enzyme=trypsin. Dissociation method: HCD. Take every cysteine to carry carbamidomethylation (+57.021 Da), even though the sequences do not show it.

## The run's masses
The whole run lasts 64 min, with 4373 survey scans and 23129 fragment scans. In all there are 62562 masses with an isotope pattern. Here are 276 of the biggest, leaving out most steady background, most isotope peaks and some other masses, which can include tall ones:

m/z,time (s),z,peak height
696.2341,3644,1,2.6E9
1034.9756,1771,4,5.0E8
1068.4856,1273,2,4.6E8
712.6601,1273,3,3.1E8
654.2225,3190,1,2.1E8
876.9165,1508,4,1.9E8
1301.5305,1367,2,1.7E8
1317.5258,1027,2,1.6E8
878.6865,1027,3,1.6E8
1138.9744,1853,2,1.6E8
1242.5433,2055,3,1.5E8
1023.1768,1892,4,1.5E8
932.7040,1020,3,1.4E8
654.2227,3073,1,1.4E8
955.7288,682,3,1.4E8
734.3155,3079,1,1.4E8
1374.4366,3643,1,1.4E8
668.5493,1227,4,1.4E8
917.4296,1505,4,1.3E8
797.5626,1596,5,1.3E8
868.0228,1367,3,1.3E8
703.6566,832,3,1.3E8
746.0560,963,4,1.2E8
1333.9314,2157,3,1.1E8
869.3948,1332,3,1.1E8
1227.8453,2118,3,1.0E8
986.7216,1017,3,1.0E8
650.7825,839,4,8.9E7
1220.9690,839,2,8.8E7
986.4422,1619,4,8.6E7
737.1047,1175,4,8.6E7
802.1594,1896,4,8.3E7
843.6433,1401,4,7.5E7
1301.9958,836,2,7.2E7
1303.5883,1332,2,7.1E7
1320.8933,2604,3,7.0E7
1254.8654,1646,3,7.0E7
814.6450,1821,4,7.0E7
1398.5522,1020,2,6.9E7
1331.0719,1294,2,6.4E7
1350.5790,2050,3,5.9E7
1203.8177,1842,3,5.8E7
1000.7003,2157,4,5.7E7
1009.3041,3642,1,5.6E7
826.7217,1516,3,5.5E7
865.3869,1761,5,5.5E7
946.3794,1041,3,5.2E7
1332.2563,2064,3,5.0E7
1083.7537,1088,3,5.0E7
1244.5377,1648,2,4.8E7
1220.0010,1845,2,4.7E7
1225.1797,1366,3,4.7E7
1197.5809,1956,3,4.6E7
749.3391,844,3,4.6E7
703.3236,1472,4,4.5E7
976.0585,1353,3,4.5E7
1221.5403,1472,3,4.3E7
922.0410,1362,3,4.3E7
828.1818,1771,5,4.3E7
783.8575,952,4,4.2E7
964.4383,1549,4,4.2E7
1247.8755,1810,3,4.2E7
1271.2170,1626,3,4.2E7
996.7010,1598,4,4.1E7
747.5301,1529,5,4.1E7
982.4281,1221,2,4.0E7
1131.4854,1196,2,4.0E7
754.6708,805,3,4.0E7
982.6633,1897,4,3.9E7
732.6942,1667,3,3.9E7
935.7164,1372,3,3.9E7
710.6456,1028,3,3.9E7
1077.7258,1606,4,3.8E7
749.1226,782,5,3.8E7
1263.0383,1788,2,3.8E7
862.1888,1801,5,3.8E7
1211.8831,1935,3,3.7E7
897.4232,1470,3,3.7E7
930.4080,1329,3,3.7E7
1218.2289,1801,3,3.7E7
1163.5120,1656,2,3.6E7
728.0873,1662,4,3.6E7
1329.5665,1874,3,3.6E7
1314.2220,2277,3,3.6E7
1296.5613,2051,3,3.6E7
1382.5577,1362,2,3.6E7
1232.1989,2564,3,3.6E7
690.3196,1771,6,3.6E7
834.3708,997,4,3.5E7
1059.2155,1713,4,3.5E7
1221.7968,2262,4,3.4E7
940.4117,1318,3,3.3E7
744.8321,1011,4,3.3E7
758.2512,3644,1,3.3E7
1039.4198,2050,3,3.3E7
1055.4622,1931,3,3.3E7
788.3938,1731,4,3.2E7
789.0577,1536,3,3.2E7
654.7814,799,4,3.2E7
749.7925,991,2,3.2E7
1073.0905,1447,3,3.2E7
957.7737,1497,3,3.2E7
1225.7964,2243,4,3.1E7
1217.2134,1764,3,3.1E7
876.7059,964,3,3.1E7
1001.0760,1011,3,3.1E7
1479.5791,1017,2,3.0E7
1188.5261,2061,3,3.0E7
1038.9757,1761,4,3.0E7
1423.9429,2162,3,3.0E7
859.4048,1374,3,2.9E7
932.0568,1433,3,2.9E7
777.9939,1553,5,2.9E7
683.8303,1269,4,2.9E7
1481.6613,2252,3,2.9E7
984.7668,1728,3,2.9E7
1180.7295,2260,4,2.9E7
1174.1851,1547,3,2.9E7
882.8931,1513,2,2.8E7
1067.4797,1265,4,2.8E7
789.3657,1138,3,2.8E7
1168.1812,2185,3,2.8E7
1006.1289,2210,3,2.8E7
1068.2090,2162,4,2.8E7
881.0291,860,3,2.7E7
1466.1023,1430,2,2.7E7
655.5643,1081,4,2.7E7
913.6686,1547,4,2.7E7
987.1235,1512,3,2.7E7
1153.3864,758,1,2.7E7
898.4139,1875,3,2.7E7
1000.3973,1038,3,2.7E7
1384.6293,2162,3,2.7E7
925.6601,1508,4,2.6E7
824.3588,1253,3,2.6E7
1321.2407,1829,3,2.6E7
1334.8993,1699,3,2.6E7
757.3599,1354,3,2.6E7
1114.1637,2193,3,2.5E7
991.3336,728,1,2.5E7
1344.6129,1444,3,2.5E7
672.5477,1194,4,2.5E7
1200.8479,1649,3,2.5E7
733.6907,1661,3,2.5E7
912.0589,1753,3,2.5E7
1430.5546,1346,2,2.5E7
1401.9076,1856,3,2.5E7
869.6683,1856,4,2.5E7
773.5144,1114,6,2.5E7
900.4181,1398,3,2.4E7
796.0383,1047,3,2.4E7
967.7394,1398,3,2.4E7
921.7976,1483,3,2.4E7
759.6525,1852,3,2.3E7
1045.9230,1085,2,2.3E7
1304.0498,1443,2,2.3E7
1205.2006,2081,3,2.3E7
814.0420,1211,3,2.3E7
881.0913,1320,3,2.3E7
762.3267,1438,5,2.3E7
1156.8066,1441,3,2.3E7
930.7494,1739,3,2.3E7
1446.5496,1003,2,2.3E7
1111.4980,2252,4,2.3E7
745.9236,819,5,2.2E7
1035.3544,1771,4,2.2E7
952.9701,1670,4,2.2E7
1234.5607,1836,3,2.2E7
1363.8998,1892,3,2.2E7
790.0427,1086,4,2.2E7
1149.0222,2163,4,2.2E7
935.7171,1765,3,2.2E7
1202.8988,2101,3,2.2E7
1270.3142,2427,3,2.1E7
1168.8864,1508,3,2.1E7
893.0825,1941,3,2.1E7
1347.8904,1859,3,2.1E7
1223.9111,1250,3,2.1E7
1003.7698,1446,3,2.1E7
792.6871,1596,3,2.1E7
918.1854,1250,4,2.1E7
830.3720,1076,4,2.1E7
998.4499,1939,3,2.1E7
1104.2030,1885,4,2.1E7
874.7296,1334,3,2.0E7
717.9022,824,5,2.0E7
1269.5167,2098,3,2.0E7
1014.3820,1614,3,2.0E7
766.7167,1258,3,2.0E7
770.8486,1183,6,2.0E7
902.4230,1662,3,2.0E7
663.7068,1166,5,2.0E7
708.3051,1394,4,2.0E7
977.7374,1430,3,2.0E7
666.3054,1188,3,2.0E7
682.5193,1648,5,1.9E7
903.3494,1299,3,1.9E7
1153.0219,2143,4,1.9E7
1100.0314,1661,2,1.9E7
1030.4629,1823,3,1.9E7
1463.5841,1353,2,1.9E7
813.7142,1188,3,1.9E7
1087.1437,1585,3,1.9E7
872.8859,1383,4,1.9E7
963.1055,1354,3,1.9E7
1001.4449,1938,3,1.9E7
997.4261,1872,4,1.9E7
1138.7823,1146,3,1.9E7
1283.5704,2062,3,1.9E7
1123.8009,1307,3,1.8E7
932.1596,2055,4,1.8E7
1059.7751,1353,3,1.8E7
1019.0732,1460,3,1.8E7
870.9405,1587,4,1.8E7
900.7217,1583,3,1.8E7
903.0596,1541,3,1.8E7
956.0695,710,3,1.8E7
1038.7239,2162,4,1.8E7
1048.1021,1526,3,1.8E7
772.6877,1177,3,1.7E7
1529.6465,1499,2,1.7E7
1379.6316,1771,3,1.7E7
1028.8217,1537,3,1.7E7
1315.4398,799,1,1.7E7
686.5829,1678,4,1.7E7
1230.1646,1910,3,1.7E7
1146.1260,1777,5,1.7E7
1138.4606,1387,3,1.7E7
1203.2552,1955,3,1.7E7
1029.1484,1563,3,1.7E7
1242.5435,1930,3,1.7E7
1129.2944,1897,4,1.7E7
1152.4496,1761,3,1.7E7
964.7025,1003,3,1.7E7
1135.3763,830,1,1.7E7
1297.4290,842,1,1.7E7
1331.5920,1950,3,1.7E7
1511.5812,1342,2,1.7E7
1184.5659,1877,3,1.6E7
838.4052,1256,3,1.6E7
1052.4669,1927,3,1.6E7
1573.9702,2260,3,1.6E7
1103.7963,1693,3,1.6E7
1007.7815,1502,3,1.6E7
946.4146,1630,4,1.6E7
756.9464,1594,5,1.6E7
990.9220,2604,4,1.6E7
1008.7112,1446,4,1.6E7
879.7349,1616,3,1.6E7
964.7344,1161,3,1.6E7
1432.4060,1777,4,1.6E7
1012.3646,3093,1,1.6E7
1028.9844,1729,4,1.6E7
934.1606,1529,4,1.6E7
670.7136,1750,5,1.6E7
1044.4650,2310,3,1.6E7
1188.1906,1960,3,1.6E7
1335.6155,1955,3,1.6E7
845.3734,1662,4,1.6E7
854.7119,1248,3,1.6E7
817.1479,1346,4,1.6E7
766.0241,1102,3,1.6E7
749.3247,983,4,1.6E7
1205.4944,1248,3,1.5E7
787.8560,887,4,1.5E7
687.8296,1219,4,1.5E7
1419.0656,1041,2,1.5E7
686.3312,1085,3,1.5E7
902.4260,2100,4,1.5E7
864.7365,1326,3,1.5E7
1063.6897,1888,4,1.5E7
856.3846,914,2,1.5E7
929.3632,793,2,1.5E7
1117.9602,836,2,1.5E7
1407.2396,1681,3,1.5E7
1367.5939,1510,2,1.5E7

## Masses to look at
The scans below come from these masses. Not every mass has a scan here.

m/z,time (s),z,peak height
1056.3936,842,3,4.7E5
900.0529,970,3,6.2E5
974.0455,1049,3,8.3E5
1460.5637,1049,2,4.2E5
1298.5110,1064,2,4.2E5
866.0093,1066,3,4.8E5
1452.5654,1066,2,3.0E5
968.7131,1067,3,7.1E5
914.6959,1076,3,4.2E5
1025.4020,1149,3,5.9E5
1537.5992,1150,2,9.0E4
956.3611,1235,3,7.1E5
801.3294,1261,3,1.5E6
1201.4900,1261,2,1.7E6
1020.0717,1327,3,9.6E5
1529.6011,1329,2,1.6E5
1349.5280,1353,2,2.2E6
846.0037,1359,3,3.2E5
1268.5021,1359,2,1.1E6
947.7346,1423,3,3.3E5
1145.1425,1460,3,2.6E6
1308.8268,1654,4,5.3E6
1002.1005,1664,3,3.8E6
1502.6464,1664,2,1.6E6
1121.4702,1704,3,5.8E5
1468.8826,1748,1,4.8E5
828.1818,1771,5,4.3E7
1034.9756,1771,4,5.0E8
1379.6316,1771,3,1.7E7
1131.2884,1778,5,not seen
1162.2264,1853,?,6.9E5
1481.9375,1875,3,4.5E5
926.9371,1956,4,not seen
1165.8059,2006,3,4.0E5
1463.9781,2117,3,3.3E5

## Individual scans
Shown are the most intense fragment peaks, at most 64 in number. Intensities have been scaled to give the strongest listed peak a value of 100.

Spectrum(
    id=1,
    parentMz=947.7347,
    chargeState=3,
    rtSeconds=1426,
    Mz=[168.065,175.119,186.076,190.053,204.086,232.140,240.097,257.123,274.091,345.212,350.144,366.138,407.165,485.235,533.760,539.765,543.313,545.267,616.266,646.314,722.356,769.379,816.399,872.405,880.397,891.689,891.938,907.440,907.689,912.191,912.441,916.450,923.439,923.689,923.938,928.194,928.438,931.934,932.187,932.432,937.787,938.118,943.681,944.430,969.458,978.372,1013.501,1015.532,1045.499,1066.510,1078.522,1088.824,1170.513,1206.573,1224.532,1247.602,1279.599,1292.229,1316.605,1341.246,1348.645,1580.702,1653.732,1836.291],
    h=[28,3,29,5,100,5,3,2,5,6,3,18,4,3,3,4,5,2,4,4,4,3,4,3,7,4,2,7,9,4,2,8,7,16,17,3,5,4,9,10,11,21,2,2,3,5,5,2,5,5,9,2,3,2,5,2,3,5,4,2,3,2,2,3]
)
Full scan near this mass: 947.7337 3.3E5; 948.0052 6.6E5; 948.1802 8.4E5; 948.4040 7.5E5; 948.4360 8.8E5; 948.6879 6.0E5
Peak annotations:
* 345.212 = y3
* 539.765 = y9++
* 543.313 = y5
* 1078.522 = y9
* 1206.573 = y10
Best match: GSGTEEANEDMEEQQQPM[+15.9949]YQPTPTK
Posterior probability: 0.60
Competing matches: something unlisted, probability 0.40

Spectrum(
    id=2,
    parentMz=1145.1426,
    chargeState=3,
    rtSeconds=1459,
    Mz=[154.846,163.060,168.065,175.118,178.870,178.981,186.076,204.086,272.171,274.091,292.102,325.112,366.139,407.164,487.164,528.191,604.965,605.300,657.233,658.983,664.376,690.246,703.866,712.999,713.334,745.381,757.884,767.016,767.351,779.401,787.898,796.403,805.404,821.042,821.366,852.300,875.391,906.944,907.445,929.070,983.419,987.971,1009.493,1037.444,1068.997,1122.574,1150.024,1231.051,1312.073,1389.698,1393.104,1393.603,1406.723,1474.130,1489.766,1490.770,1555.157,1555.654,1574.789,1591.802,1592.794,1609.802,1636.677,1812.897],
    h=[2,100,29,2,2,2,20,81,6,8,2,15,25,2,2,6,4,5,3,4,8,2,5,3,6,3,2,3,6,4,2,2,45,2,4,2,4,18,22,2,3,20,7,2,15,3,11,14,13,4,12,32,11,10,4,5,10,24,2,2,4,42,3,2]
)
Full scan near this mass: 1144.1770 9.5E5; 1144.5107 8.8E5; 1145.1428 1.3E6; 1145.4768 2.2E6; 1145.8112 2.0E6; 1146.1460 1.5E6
Peak annotations:
* 168.065 = HexNAc-2H2O oxonium
* 175.118 = y1
* 186.076 = HexNAc-H2O oxonium
* 204.086 = HexNAc oxonium
* 272.171 = y2
* 366.139 = HexHexNAc oxonium
* 528.191 = Hex2HexNAc oxonium
* 604.965 = Y2+++
* 605.300 = Y2+++ 13C
* 658.983 = Y3+++
* 664.376 = y5
* 703.866 = Y0++
* 712.999 = Y4+++
* 713.334 = Y4+++ 13C
* 767.016 = Y5+++
* 767.351 = Y5+++ 13C
* 779.401 = y6
* 805.404 = Y1++
* 906.944 = Y2++
* 907.445 = Y2++ 13C
* 987.971 = Y3++
* 1009.493 = y8
* 1068.997 = Y4++
* 1122.574 = y9
* 1150.024 = Y5++
* 1406.723 = Y0
* 1609.802 = Y1
* 1812.897 = Y2
Best match: GLNLTEDTYKPR carrying about 2027 Da of N-glycan of unsettled composition
Posterior probability: 0.90
Competing matches: none found

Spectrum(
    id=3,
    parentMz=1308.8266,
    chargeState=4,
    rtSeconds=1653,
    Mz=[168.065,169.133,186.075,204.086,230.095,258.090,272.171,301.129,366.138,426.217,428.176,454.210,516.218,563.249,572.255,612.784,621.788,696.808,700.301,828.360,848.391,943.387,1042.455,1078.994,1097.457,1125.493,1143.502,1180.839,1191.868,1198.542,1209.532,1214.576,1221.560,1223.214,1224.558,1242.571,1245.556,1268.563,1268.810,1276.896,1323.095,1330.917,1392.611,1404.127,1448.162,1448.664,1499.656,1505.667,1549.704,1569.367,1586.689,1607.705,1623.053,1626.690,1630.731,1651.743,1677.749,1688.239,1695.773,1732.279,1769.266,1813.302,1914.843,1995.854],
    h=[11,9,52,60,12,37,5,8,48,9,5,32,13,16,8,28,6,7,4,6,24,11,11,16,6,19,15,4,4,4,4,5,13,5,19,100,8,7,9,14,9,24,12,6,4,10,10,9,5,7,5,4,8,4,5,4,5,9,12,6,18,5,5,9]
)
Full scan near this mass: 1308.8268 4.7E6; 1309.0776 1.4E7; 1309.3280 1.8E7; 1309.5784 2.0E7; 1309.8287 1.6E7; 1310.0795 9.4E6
Peak annotations: no ion series assigned
Best match: no peptide assigned

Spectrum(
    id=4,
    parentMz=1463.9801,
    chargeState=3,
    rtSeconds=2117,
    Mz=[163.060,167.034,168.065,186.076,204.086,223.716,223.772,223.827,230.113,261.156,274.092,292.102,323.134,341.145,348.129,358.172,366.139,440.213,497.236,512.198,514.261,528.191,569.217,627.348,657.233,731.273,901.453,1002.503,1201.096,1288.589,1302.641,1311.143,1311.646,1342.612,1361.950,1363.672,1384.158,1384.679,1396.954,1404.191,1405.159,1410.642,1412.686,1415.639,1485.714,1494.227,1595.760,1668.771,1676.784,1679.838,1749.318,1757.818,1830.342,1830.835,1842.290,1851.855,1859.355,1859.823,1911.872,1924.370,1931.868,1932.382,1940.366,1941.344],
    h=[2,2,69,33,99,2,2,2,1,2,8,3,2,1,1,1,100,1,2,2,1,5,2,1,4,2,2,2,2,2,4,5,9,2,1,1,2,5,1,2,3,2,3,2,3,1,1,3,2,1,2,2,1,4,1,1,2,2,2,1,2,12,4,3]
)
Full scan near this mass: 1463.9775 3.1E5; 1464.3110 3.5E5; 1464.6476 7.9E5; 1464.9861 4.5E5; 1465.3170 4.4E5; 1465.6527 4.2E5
Peak annotations:
* 168.065 = HexNAc-2H2O oxonium
* 186.076 = HexNAc-H2O oxonium
* 204.086 = HexNAc oxonium
* 230.113 = b2
* 261.156 = y2
* 341.145 = b3-NH3
* 358.172 = b3
* 366.139 = HexHexNAc oxonium
* 440.213 = b4-NH3
* 497.236 = b5-NH3
* 512.198 = HexHexNAcFuc oxonium
* 514.261 = b5
* 528.191 = Hex2HexNAc oxonium
* 627.348 = b6
* 901.453 = y7
* 1002.503 = y8
* 1311.143 = Y1++
* 1311.646 = Y1++ 13C
* 1412.686 = Y2++
* 1485.714 = Y2+Fuc++
Best match: QTQVGIVQYGENVTHEFNLNK with an N-glycan of about 1972 Da, composition not settled
Posterior probability: 0.90
Competing matches: none found

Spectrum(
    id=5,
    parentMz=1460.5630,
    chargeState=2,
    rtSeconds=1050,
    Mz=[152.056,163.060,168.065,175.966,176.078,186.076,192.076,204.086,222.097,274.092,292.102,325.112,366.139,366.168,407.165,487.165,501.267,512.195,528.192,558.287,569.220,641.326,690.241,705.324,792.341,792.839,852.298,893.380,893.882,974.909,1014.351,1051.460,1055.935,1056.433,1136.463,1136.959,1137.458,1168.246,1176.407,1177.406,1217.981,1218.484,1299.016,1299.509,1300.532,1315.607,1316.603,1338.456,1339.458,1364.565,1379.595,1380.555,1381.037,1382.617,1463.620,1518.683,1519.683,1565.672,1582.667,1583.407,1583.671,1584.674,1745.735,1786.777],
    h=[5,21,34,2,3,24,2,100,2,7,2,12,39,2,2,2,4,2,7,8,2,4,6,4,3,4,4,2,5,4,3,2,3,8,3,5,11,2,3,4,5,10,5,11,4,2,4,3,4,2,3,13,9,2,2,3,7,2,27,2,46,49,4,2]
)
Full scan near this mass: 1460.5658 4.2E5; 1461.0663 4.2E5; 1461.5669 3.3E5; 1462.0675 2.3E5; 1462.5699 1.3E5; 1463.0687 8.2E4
Peak annotations:
* 168.065 = HexNAc-2H2O oxonium
* 186.076 = HexNAc-H2O oxonium
* 204.086 = HexNAc oxonium
* 366.139 = HexHexNAc oxonium
* 501.267 = y4
* 528.192 = Hex2HexNAc oxonium
* 558.287 = y5
* 641.326 = y6-CH4SO
* 705.324 = y6
* 893.380 = Y2++
* 1051.460 = y9
* 1136.463 = Y5++
* 1136.959 = Y5++ 13C
* 1137.458 = Y5++ 13C2
* 1379.595 = Y0
* 1582.667 = Y1
* 1583.671 = Y1 13C
* 1584.674 = Y1 13C2
Best match: DVNCSVM[+15.9949]GPQEK, glycosylated (about 1541 Da of glycan, composition uncertain)
Posterior probability: 0.90
Competing matches: none found

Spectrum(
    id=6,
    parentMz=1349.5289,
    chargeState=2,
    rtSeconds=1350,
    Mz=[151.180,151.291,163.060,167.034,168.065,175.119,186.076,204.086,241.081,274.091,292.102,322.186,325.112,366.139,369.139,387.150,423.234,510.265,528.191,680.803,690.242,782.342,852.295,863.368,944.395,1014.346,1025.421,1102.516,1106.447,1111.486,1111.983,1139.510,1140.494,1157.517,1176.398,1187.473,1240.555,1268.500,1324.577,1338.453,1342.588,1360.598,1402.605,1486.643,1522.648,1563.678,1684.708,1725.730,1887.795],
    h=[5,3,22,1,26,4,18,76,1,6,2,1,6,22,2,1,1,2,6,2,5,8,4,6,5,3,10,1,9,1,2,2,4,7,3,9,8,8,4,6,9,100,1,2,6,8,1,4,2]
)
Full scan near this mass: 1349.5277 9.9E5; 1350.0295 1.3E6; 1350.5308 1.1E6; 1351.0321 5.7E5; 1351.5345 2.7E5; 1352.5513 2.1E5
Peak annotations:
* 168.065 = HexNAc-2H2O oxonium
* 175.119 = y1
* 186.076 = HexNAc-H2O oxonium
* 204.086 = HexNAc oxonium
* 241.081 = b2-H2O
* 322.186 = y2
* 366.139 = HexHexNAc oxonium
* 369.139 = b3-H2O
* 387.150 = b3
* 423.234 = y3
* 510.265 = y4
* 528.191 = Hex2HexNAc oxonium
* 680.803 = Y1++
* 782.342 = Y2++
* 863.368 = Y3++
* 944.395 = Y4++
* 1025.421 = Y5++
* 1157.517 = Y0
* 1360.598 = Y1
* 1563.678 = Y2
* 1725.730 = Y3
* 1887.795 = Y4
Best match: EEQFNSTFR, glycosylated (about 1541 Da of glycan, composition uncertain)
Posterior probability: 0.90
Competing matches: none found

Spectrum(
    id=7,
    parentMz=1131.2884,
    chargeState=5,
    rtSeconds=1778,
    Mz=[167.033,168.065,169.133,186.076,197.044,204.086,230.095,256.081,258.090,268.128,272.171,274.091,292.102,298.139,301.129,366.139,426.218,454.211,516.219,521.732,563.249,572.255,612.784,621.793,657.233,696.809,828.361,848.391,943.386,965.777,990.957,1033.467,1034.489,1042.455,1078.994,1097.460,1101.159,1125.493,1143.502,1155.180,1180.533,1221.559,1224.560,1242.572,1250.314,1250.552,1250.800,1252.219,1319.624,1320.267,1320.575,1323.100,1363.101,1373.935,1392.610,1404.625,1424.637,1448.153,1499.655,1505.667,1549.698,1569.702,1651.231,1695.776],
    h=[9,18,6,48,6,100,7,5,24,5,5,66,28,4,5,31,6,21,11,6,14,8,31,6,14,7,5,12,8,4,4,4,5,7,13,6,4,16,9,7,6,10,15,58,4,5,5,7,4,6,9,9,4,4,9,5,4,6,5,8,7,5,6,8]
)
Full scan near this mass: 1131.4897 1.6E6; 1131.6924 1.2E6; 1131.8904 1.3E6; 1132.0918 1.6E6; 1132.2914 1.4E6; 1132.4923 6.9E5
Peak annotations: no ion series assigned
Best match: unknown

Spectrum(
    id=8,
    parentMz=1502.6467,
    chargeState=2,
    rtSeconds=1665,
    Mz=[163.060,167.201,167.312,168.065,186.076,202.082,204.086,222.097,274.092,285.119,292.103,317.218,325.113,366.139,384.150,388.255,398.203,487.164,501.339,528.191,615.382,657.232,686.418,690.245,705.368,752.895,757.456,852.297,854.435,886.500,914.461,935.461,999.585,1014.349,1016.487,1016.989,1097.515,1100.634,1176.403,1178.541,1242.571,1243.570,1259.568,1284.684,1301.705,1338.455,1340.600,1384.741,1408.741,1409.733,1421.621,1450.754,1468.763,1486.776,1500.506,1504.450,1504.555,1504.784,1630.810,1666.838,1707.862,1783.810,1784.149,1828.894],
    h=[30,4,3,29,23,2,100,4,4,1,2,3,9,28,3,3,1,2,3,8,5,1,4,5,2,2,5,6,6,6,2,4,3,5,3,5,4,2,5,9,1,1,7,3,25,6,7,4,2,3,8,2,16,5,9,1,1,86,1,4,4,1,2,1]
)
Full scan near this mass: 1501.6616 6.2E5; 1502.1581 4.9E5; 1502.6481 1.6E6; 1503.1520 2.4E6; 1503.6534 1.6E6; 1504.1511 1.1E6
Peak annotations:
* 168.065 = HexNAc-2H2O oxonium
* 186.076 = HexNAc-H2O oxonium
* 202.082 = b2
* 204.086 = HexNAc oxonium
* 285.119 = b3-H2O
* 317.218 = y3
* 366.139 = HexHexNAc oxonium
* 388.255 = y4
* 398.203 = b4-H2O
* 501.339 = y5
* 528.191 = Hex2HexNAc oxonium
* 615.382 = y6
* 686.418 = y7
* 752.895 = Y1++
* 757.456 = y8
* 854.435 = Y2++
* 886.500 = y9
* 914.461 = b9
* 935.461 = Y3++
* 999.585 = y10
* 1016.487 = Y4++
* 1016.989 = Y4++ 13C
* 1097.515 = Y5++
* 1100.634 = y11
* 1301.705 = Y0
* 1504.784 = Y1
* 1707.862 = Y2
Best match: NSTIEAANLAGLK plus an N-glycan near 1703 Da; its composition is open
Posterior probability: 0.90
Competing matches: none found

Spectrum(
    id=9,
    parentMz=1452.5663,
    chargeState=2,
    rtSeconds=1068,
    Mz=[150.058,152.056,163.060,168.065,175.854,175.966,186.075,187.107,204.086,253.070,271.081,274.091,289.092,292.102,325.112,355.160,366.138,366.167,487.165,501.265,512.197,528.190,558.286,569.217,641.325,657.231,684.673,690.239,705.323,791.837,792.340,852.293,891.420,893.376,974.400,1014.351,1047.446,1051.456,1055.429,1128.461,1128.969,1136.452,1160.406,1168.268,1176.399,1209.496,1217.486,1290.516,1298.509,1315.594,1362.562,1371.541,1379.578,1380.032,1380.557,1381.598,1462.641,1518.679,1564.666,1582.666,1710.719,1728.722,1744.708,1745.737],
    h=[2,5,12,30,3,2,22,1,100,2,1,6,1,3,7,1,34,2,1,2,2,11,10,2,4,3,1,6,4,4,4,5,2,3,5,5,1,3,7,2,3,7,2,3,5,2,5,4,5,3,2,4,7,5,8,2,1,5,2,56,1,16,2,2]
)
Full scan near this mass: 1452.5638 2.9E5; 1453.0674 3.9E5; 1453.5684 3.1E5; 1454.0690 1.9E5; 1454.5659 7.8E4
Peak annotations:
* 168.065 = HexNAc-2H2O oxonium
* 186.075 = HexNAc-H2O oxonium
* 187.107 = a2
* 204.086 = HexNAc oxonium
* 355.160 = int. PQE
* 366.138 = HexHexNAc oxonium
* 501.265 = y4
* 512.197 = HexHexNAcFuc oxonium
* 528.190 = Hex2HexNAc oxonium
* 558.286 = y5
* 641.325 = y6-CH4SO
* 705.323 = y6
* 791.837 = Y1++
* 792.340 = Y1++ 13C
* 891.420 = y8
* 893.376 = Y2++
* 974.400 = Y3++
* 1051.456 = y9
* 1055.429 = Y4++
* 1136.452 = Y5++
* 1379.578 = Y0
* 1582.666 = Y1
* 1728.722 = Y1+Fuc
Best match: DVNCSVM[+15.9949]GPQEK with an N-glycan of about 1525 Da, composition not settled
Posterior probability: 0.90
Competing matches: none found

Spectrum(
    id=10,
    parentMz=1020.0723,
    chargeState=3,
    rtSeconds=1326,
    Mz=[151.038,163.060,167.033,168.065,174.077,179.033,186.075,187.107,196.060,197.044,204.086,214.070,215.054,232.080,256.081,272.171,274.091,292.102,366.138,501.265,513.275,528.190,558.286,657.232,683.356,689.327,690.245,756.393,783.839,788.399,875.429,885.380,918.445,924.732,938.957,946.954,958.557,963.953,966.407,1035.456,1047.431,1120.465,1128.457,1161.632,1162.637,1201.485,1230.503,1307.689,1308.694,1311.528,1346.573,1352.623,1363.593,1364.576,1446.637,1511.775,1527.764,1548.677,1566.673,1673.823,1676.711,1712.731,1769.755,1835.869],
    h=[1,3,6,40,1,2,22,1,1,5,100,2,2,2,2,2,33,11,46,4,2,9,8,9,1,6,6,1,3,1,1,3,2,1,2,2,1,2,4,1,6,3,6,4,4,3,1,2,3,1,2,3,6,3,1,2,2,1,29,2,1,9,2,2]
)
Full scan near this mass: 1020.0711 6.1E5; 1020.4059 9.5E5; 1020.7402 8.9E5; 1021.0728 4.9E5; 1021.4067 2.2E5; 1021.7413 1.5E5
Peak annotations:
* 168.065 = HexNAc-2H2O oxonium
* 186.075 = HexNAc-H2O oxonium
* 187.107 = a2
* 204.086 = HexNAc oxonium
* 274.091 = NeuAc-H2O oxonium
* 292.102 = NeuAc oxonium
* 366.138 = HexHexNAc oxonium
* 501.265 = y4
* 528.190 = Hex2HexNAc oxonium
* 558.286 = y5
* 657.232 = HexHexNAcNeuAc oxonium
* 689.327 = y6
* 783.839 = Y1++
* 788.399 = y7
* 875.429 = y8
* 885.380 = Y2++
* 966.407 = Y3++
* 1035.456 = y9
* 1047.431 = Y4++
* 1128.457 = Y5++
* 1363.593 = Y0
* 1566.673 = Y1
* 1712.731 = Y1+Fuc
* 1769.755 = Y2
Best match: DVN[+1694.6027]CSVMGPQEK
Posterior probability: 0.90
Competing matches: none found

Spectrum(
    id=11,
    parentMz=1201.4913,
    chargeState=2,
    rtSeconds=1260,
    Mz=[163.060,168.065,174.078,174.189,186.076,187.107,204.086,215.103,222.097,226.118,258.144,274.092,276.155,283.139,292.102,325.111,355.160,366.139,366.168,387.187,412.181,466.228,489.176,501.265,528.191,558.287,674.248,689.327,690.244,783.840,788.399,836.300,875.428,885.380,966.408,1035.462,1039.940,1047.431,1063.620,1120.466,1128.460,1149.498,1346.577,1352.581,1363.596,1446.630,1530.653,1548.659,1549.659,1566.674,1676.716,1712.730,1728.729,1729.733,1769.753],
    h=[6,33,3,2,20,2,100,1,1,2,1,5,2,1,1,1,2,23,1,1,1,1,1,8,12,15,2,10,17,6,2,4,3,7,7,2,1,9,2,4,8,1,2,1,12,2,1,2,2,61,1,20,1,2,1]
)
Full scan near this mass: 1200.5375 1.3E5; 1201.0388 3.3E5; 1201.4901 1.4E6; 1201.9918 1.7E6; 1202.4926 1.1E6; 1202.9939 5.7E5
Peak annotations:
* 168.065 = HexNAc-2H2O oxonium
* 186.076 = HexNAc-H2O oxonium
* 187.107 = a2
* 204.086 = HexNAc oxonium
* 215.103 = b2
* 226.118 = int. PQ
* 258.144 = y2-H2O
* 276.155 = y2
* 283.139 = int. GPQ
* 355.160 = int. PQE
* 366.139 = HexHexNAc oxonium
* 387.187 = y3-NH3
* 412.181 = int. GPQE
* 489.176 = b4
* 501.265 = y4
* 528.191 = Hex2HexNAc oxonium
* 558.287 = y5
* 689.327 = y6
* 783.840 = Y1++
* 788.399 = y7
* 875.428 = y8
* 885.380 = Y2++
* 966.408 = Y3++
* 1035.462 = y9
* 1047.431 = Y4++
* 1128.460 = Y5++
* 1149.498 = y10
* 1363.596 = Y0
* 1566.674 = Y1
* 1712.730 = Y1+Fuc
* 1769.753 = Y2
Best match: DVNCSVMGPQEK carrying about 1038 Da of N-glycan of unsettled composition
Posterior probability: 0.90
Competing matches: none found

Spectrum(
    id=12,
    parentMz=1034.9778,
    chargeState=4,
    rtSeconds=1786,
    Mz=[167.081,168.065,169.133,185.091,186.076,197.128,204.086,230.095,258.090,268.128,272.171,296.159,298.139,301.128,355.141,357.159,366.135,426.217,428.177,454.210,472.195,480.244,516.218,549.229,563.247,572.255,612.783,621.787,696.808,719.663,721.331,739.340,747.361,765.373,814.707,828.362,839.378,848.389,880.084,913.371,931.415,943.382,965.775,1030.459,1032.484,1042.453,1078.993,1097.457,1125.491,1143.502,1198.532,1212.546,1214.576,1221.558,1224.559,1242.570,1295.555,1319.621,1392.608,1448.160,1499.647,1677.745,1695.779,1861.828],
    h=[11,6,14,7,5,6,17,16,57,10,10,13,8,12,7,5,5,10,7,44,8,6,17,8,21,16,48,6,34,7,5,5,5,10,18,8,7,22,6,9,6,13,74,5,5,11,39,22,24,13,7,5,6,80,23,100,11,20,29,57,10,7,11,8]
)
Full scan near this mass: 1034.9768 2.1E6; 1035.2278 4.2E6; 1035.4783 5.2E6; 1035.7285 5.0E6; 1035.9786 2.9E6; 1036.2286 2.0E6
Peak annotations:
* 167.081 = int. PS-H2O
* 169.133 = int. VP-CO
* 185.091 = int. PS
* 197.128 = int. VP
* 230.095 = int. PC-CO
* 258.090 = int. PC
* 272.171 = y2
* 296.159 = int. TPP
* 301.128 = b2
* 355.141 = int. PCP
* 357.159 = int. VPC
* 428.177 = int. PSQD
* 454.210 = int. VPCP
* 472.195 = b8++
* 480.244 = int. PSTPP
* 516.218 = b4
* 549.229 = y9++
* 563.247 = b10-H2O++
* 572.255 = b10++
* 612.783 = b11-H2O++
* 621.787 = b11++
* 696.808 = y12++
* 719.663 = y20+++
* 814.707 = y23+++
* 828.362 = b7
* 839.378 = y15++
* 848.389 = b15++
* 880.084 = y25+++
* 913.371 = y7
* 931.415 = y17++
* 943.382 = b8
* 965.775 = y27+++
* 1030.459 = y19++
* 1032.484 = y29+++
* 1042.453 = b9
* 1078.993 = y20++
* 1097.457 = y9
* 1125.491 = b10-H2O
* 1143.502 = b10
* 1212.546 = y23-H2O++
* 1214.576 = a11
* 1221.558 = y23++
* 1224.559 = b11-H2O
* 1242.570 = b11
* 1295.555 = y11
* 1319.621 = y25++
* 1392.608 = y12
* 1448.160 = y27++
* 1499.647 = b13
* 1677.745 = y15
* 1695.779 = b15
* 1861.828 = y17
Best match: HYTNPSQDVTVPCPVPSTPPTPSPSTPPTPSPSCCHPR
Posterior probability: 0.99
Competing matches: none found

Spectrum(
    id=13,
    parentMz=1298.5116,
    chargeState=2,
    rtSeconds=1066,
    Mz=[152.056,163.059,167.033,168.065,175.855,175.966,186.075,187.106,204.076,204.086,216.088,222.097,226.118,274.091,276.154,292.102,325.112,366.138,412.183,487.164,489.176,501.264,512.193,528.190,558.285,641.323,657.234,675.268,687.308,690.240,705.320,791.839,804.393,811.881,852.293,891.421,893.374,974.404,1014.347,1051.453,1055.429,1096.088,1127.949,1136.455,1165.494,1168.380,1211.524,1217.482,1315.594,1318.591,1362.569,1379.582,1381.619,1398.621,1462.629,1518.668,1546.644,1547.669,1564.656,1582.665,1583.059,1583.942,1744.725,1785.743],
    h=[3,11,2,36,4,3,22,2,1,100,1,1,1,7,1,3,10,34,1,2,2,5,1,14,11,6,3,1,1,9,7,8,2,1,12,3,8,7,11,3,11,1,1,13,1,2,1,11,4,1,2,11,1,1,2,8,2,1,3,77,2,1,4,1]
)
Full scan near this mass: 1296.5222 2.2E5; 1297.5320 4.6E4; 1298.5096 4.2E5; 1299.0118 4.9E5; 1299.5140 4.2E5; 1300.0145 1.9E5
Peak annotations:
* 168.065 = HexNAc-2H2O oxonium
* 186.075 = HexNAc-H2O oxonium
* 187.106 = a2
* 204.086 = HexNAc oxonium
* 226.118 = int. PQ
* 276.154 = y2
* 366.138 = HexHexNAc oxonium
* 412.183 = int. GPQE
* 489.176 = b4
* 501.264 = y4
* 528.190 = Hex2HexNAc oxonium
* 558.285 = y5
* 641.323 = y6-CH4SO
* 675.268 = b6
* 687.308 = y6-H2O
* 705.320 = y6
* 791.839 = Y1++
* 804.393 = y7
* 891.421 = y8
* 893.374 = Y2++
* 974.404 = Y3++
* 1051.453 = y9
* 1055.429 = Y4++
* 1136.455 = Y5++
* 1165.494 = y10
* 1379.582 = Y0
* 1582.665 = Y1
* 1785.743 = Y2
Best match: DVNCSVM[+15.9949]GPQEK plus an N-glycan near 1216 Da; its composition is open
Posterior probability: 0.90
Competing matches: none found

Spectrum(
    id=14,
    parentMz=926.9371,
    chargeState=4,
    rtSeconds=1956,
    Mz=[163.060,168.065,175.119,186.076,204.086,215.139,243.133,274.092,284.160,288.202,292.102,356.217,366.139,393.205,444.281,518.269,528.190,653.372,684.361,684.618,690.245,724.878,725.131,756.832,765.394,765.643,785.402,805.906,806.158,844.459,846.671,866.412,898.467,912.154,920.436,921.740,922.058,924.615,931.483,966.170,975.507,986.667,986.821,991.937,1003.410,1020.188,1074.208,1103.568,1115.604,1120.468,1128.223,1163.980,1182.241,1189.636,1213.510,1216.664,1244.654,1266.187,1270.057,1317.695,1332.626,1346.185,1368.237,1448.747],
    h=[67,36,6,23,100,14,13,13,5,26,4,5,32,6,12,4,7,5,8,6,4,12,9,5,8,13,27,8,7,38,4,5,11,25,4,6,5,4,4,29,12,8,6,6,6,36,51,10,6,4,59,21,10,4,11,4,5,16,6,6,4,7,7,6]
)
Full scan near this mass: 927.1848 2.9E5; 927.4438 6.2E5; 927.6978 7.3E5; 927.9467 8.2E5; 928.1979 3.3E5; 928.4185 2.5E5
Peak annotations: no ion series assigned
Best match: no reliable match

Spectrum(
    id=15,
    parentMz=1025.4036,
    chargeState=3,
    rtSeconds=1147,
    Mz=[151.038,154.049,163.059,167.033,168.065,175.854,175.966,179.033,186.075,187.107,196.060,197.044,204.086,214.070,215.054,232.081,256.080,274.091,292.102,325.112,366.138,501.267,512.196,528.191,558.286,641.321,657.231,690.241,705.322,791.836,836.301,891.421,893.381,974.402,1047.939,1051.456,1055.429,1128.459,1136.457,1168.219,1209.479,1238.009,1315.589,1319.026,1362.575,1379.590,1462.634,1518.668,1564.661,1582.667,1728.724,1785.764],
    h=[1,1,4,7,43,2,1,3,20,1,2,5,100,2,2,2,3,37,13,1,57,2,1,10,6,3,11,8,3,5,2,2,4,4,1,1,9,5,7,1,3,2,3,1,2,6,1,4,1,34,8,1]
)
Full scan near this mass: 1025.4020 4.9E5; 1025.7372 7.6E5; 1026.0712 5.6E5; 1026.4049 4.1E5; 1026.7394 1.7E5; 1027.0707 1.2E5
Peak annotations:
* 168.065 = HexNAc-2H2O oxonium
* 186.075 = HexNAc-H2O oxonium
* 187.107 = a2
* 204.086 = HexNAc oxonium
* 274.091 = NeuAc-H2O oxonium
* 292.102 = NeuAc oxonium
* 366.138 = HexHexNAc oxonium
* 501.267 = y4
* 512.196 = HexHexNAcFuc oxonium
* 528.191 = Hex2HexNAc oxonium
* 558.286 = y5
* 641.321 = y6-CH4SO
* 657.231 = HexHexNAcNeuAc oxonium
* 705.322 = y6
* 791.836 = Y1++
* 891.421 = y8
* 893.381 = Y2++
* 974.402 = Y3++
* 1051.456 = y9
* 1055.429 = Y4++
* 1136.457 = Y5++
* 1379.590 = Y0
* 1582.667 = Y1
* 1728.724 = Y1+Fuc
Best match: DVN[+1694.6027]CSVM[+15.9949]GPQEK
Posterior probability: 0.90
Competing matches: none found

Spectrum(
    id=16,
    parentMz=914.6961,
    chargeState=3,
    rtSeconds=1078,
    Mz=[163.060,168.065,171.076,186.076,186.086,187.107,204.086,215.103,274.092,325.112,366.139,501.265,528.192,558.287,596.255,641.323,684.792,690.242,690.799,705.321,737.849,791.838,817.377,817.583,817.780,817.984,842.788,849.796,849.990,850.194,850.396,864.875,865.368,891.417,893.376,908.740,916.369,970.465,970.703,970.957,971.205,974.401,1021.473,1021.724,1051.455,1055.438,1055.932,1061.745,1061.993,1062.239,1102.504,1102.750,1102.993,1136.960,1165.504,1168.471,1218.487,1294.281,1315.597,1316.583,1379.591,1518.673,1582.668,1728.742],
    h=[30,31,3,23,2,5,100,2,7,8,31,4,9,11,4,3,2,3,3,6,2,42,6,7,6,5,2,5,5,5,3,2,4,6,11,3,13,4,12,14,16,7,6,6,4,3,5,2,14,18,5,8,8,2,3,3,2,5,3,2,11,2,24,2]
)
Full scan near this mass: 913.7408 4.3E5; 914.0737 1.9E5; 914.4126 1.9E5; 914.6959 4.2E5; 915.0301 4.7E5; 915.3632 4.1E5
Peak annotations:
* 168.065 = HexNAc-2H2O oxonium
* 186.076 = HexNAc-H2O oxonium
* 187.107 = a2
* 204.086 = HexNAc oxonium
* 215.103 = b2
* 366.139 = HexHexNAc oxonium
* 501.265 = y4
* 528.192 = Hex2HexNAc oxonium
* 558.287 = y5
* 641.323 = y6-CH4SO
* 705.321 = y6
* 791.838 = Y1++
* 864.875 = Y1+Fuc++
* 891.417 = y8
* 893.376 = Y2++
* 974.401 = Y3++
* 1051.455 = y9
* 1055.438 = Y4++
* 1055.932 = Y4++ 13C
* 1165.504 = y10
* 1379.591 = Y0
* 1582.668 = Y1
* 1728.742 = Y1+Fuc
Best match: DVNCSVM[+15.9949]GPQEK carrying about 1362 Da of N-glycan of unsettled composition
Posterior probability: 0.90
Competing matches: none found

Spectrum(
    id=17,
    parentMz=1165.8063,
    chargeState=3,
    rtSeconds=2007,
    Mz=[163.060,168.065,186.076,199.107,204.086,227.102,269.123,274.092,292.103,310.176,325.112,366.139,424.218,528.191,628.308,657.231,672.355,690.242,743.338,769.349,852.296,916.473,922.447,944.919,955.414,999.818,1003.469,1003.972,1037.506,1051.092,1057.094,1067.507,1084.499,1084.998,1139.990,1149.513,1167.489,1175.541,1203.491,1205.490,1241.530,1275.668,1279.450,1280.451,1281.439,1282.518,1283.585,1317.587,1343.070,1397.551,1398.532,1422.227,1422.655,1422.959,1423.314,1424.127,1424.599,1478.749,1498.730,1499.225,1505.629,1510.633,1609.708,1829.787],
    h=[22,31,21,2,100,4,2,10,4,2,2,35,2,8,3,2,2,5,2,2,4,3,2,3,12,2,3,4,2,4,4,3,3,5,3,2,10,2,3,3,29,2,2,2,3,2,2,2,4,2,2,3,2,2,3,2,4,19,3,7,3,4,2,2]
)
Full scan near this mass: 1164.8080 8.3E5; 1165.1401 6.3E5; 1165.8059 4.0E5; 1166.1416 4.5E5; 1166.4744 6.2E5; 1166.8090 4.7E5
Peak annotations:
* 168.065 = HexNAc-2H2O oxonium
* 186.076 = HexNAc-H2O oxonium
* 204.086 = HexNAc oxonium
* 269.123 = b3-H2O
* 310.176 = y2
* 366.139 = HexHexNAc oxonium
* 424.218 = y3
* 528.191 = Hex2HexNAc oxonium
* 628.308 = y5
* 743.338 = y6
* 769.349 = b7
* 955.414 = y8
* 1139.990 = Y0++
* 1167.489 = y10
* 1241.530 = Y1++
* 1282.518 = y11
* 1343.070 = Y2++
* 1397.551 = y12
* 1510.633 = y13
* 1609.708 = y14
* 1829.787 = y16
Best match: NATYGYVLDDPDPDDGFNYK with an N-glycan of about 1216 Da, composition not settled
Posterior probability: 0.90
Competing matches: none found

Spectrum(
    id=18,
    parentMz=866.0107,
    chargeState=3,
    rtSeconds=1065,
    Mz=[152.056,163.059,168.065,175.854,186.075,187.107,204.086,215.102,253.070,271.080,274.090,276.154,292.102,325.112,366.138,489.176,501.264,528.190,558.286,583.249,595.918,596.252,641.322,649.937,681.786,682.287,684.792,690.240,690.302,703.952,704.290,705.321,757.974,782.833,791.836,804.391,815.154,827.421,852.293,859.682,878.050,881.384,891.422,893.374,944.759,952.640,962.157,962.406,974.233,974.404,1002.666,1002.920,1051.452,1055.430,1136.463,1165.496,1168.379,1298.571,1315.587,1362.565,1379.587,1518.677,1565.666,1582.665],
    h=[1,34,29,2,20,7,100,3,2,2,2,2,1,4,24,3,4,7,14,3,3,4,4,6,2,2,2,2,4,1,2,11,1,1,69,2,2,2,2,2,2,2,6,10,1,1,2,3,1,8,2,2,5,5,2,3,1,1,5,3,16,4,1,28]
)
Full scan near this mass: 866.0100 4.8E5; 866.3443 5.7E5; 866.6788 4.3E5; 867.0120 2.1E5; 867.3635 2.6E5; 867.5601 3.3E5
Peak annotations:
* 168.065 = HexNAc-2H2O oxonium
* 186.075 = HexNAc-H2O oxonium
* 187.107 = a2
* 204.086 = HexNAc oxonium
* 215.102 = b2
* 276.154 = y2
* 366.138 = HexHexNAc oxonium
* 489.176 = b4
* 501.264 = y4
* 528.190 = Hex2HexNAc oxonium
* 558.286 = y5
* 583.249 = y10++
* 595.918 = Y2+++
* 596.252 = Y2+++ 13C
* 641.322 = y6-CH4SO
* 649.937 = Y3+++
* 690.302 = Y0++
* 703.952 = Y4+++
* 704.290 = Y4+++ 13C
* 705.321 = y6
* 757.974 = Y5+++
* 791.836 = Y1++
* 804.391 = y7
* 827.421 = y8-CH4SO
* 891.422 = y8
* 893.374 = Y2++
* 974.404 = Y3++
* 1051.452 = y9
* 1055.430 = Y4++
* 1136.463 = Y5++
* 1165.496 = y10
* 1379.587 = Y0
* 1582.665 = Y1
Best match: DVNCSVM[+15.9949]GPQEK carrying about 1216 Da of N-glycan of unsettled composition
Posterior probability: 0.90
Competing matches: none found

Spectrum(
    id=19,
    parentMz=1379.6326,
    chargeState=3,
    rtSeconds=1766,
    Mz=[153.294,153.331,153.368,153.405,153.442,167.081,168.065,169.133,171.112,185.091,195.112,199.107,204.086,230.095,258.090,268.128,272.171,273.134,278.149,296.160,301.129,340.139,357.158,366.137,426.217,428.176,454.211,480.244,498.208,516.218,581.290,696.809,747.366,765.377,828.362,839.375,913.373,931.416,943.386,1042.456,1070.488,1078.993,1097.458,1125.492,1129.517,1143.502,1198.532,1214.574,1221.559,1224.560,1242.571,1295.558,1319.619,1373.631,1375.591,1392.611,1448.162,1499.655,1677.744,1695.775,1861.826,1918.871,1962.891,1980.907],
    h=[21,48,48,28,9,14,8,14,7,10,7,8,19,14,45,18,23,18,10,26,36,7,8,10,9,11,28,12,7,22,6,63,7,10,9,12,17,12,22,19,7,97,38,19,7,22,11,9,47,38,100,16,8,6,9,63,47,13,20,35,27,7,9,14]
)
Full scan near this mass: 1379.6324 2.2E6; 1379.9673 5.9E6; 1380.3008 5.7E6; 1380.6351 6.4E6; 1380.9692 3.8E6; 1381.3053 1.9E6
Same neutral mass as scan 12, in a different charge state and at about the same time. Shared peaks include that scan's y15, y15++, y17, y17++, y20++, y23++, y25++ and y27++.
Peak annotations:
* 167.081 = int. PS-H2O
* 171.112 = int. TP-CO
* 185.091 = int. PS
* 195.112 = int. PP
* 199.107 = int. TP
* 230.095 = int. PC-CO
* 258.090 = int. PC
* 272.171 = y2
* 273.134 = a2
* 278.149 = int. TPP-H2O
* 296.160 = int. TPP
* 301.129 = b2
* 357.158 = int. VPC
* 428.176 = int. PSQD
* 454.211 = int. VPCP
* 480.244 = int. PSTPP
* 498.208 = b4-H2O
* 516.218 = b4
* 581.290 = int. PSTPPT
* 696.809 = y12++
* 828.362 = b7
* 839.375 = y15++
* 913.373 = y7
* 931.416 = y17++
* 943.386 = b8
* 1042.456 = b9
* 1070.488 = y20-NH3++
* 1078.993 = y20++
* 1097.458 = y9
* 1125.492 = b10-H2O
* 1129.517 = y21++
* 1143.502 = b10
* 1214.574 = a11
* 1221.559 = y23++
* 1224.560 = b11-H2O
* 1242.571 = b11
* 1295.558 = y11
* 1319.619 = y25++
* 1373.631 = prec-H2O+++
* 1375.591 = y12-NH3
* 1392.611 = y12
* 1448.162 = y27++
* 1499.655 = b13
* 1677.744 = y15
* 1695.775 = b15
* 1861.826 = y17
* 1918.871 = y36++
* 1980.907 = b18
Best match: HYTNPSQDVTVPCPVPSTPPTPSPSTPPTPSPSCCHPR
Posterior probability: 0.99
Competing matches: none found

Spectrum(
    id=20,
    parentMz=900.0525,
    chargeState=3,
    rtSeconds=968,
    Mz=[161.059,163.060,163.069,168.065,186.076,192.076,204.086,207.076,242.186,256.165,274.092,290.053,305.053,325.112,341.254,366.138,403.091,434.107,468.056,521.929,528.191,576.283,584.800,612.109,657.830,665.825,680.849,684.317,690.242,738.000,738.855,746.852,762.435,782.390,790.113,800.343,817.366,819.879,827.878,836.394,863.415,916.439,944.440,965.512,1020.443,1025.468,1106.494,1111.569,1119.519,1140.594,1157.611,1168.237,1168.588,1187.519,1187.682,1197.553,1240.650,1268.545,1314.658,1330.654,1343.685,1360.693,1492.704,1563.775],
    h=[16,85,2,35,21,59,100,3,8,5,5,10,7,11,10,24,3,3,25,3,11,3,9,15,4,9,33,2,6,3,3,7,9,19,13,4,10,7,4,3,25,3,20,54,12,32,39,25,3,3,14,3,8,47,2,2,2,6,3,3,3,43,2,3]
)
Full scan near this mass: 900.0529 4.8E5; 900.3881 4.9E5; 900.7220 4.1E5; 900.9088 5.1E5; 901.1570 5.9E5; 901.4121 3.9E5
Peak annotations:
* 168.065 = HexNAc-2H2O oxonium
* 186.076 = HexNAc-H2O oxonium
* 204.086 = HexNAc oxonium
* 242.186 = b2
* 341.254 = b3
* 366.138 = HexHexNAc oxonium
* 521.929 = Y2+++
* 528.191 = Hex2HexNAc oxonium
* 680.849 = Y1++
* 782.390 = Y2++
* 800.343 = y7-NH3
* 817.366 = y7
* 863.415 = Y3++
* 916.439 = y8
* 944.440 = Y4++
* 1025.468 = Y5++
* 1157.611 = Y0
* 1360.693 = Y1
* 1563.775 = Y2
Best match: LKVPESENNK, glycosylated (about 1541 Da of glycan, composition uncertain)
Posterior probability: 0.90
Competing matches: none found

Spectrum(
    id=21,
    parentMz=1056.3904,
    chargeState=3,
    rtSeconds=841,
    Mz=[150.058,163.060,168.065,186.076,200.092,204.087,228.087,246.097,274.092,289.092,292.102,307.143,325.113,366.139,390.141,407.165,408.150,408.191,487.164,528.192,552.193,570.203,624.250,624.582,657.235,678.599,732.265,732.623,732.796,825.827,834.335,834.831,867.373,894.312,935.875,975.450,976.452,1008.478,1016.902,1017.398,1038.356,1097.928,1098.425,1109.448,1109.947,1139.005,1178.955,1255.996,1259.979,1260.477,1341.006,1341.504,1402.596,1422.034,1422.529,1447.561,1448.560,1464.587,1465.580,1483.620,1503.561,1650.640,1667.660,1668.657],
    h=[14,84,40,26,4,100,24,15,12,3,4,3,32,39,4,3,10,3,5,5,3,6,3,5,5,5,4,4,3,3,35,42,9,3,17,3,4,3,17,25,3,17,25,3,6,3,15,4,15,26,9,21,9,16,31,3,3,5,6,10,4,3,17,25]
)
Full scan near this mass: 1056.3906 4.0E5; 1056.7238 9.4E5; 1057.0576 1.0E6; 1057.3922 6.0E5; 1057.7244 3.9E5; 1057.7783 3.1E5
Peak annotations: no ion series assigned
Best match: none found

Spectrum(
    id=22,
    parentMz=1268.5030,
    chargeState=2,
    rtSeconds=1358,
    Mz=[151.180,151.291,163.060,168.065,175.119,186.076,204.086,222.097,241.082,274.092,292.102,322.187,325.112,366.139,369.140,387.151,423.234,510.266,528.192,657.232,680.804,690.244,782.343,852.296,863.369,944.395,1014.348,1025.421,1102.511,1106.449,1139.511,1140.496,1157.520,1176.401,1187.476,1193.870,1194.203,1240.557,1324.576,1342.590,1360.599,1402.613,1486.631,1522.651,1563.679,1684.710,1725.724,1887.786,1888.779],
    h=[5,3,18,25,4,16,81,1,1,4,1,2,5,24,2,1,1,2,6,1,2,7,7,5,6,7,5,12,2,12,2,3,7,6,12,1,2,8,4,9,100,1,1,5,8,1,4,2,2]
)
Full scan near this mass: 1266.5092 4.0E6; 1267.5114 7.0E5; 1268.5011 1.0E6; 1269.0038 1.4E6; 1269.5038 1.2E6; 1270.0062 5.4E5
Peak annotations:
* 168.065 = HexNAc-2H2O oxonium
* 175.119 = y1
* 186.076 = HexNAc-H2O oxonium
* 204.086 = HexNAc oxonium
* 241.082 = b2-H2O
* 322.187 = y2
* 366.139 = HexHexNAc oxonium
* 369.140 = b3-H2O
* 387.151 = b3
* 423.234 = y3
* 510.266 = y4
* 528.192 = Hex2HexNAc oxonium
* 680.804 = Y1++
* 782.343 = Y2++
* 863.369 = Y3++
* 944.395 = Y4++
* 1025.421 = Y5++
* 1157.520 = Y0
* 1360.599 = Y1
* 1563.679 = Y2
* 1725.724 = Y3
* 1887.786 = Y4
* 1888.779 = Y4 13C
Best match: EEQFNSTFR with an N-glycan of about 1378 Da, composition not settled
Posterior probability: 0.90
Competing matches: none found

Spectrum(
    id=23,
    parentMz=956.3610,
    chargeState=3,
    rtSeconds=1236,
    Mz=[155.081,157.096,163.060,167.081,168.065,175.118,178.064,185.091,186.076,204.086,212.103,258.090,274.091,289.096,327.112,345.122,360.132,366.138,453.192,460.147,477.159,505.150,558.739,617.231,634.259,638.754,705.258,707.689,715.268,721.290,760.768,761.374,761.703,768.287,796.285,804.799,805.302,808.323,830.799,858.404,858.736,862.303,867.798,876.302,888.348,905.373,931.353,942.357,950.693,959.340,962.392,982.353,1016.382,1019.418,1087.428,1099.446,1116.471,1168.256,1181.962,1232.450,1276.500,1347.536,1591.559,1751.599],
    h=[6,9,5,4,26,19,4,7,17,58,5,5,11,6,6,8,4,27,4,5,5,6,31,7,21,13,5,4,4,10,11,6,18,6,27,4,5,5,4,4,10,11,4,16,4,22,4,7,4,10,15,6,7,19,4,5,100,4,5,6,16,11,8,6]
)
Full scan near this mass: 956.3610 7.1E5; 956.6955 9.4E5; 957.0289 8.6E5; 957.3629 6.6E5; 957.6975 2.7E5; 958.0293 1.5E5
Peak annotations:
* 155.081 = int. PG
* 157.096 = a2
* 167.081 = b2-H2O
* 175.118 = y1
* 185.091 = b2
* 212.103 = int. PGG
* 258.090 = int. CP
* 289.096 = int. CQ
* 327.112 = b3-H2O
* 345.122 = b3
* 360.132 = int. CQA
* 453.192 = y8++
* 460.147 = int. PCSD
* 477.159 = a4
* 505.150 = b4
* 558.739 = y11++
* 617.231 = y5-NH3
* 634.259 = y5
* 638.754 = y12++
* 721.290 = y6
* 760.768 = b13++
* 768.287 = a7
* 796.285 = b7
* 808.323 = y7
* 876.302 = b15++
* 888.348 = y8-NH3
* 905.373 = y8
* 931.353 = a8
* 959.340 = b8
* 962.392 = y9
* 1019.418 = y10
* 1099.446 = y11-NH3
* 1116.471 = y11
* 1181.962 = y22++
* 1232.450 = b11
* 1276.500 = y12
* 1347.536 = y13
* 1591.559 = b14
* 1751.599 = b15
Best match: PSCCPGHYGSECQACPGGPSSPCSDR
Posterior probability: 0.99
Competing matches: none found

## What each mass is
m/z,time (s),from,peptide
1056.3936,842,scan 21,unknown
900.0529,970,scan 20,"LKVPESENNK with an N-glycan of about 1541 Da, composition not settled"
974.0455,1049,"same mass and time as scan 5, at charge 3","DVNCSVM[+15.9949]GPQEK with an N-glycan of about 1541 Da, composition not settled"
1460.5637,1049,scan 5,"DVNCSVM[+15.9949]GPQEK, glycosylated (about 1541 Da of glycan, composition uncertain)"
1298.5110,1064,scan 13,DVNCSVM[+15.9949]GPQEK plus an N-glycan near 1216 Da; its composition is open
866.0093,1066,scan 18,"DVNCSVM[+15.9949]GPQEK with an N-glycan of about 1216 Da, composition not settled"
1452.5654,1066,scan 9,DVNCSVM[+15.9949]GPQEK plus an N-glycan near 1525 Da; its composition is open
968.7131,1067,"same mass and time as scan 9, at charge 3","DVNCSVM[+15.9949]GPQEK, glycosylated (about 1525 Da of glycan, composition uncertain)"
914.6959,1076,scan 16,"DVNCSVM[+15.9949]GPQEK with an N-glycan of about 1362 Da, composition not settled"
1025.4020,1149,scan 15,DVN[+1694.6027]CSVM[+15.9949]GPQEK
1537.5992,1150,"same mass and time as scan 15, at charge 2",DVN[+1694.6027]CSVM[+15.9949]GPQEK
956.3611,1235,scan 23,PSCCPGHYGSECQACPGGPSSPCSDR
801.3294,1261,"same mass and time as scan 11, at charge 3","DVNCSVMGPQEK with an N-glycan of about 1038 Da, composition not settled"
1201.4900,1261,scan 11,"DVNCSVMGPQEK, glycosylated (about 1038 Da of glycan, composition uncertain)"
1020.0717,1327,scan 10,DVN[+1694.6027]CSVMGPQEK
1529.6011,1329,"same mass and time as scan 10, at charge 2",DVN[+1694.6027]CSVMGPQEK
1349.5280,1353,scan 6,"EEQFNSTFR, glycosylated (about 1541 Da of glycan, composition uncertain)"
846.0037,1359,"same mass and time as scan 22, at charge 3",EEQFNSTFR carrying about 1378 Da of N-glycan of unsettled composition
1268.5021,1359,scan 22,"EEQFNSTFR, glycosylated (about 1378 Da of glycan, composition uncertain)"
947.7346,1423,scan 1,GSGTEEANEDMEEQQQPM[+15.9949]YQPTPTK (uncertain)
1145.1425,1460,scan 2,"GLNLTEDTYKPR with an N-glycan of about 2027 Da, composition not settled"
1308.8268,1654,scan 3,unknown
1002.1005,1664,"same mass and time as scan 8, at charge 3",NSTIEAANLAGLK carrying about 1703 Da of N-glycan of unsettled composition
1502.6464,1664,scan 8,NSTIEAANLAGLK carrying about 1703 Da of N-glycan of unsettled composition
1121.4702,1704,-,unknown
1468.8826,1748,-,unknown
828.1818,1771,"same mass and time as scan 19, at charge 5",HYTNPSQDVTVPCPVPSTPPTPSPSTPPTPSPSCCHPR
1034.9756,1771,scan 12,HYTNPSQDVTVPCPVPSTPPTPSPSTPPTPSPSCCHPR
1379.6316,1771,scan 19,HYTNPSQDVTVPCPVPSTPPTPSPSTPPTPSPSCCHPR
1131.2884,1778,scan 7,unknown
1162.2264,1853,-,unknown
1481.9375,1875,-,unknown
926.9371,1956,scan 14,unknown
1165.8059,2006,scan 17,"NATYGYVLDDPDPDDGFNYK with an N-glycan of about 1216 Da, composition not settled"
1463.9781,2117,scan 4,"QTQVGIVQYGENVTHEFNLNK with an N-glycan of about 1972 Da, composition not settled"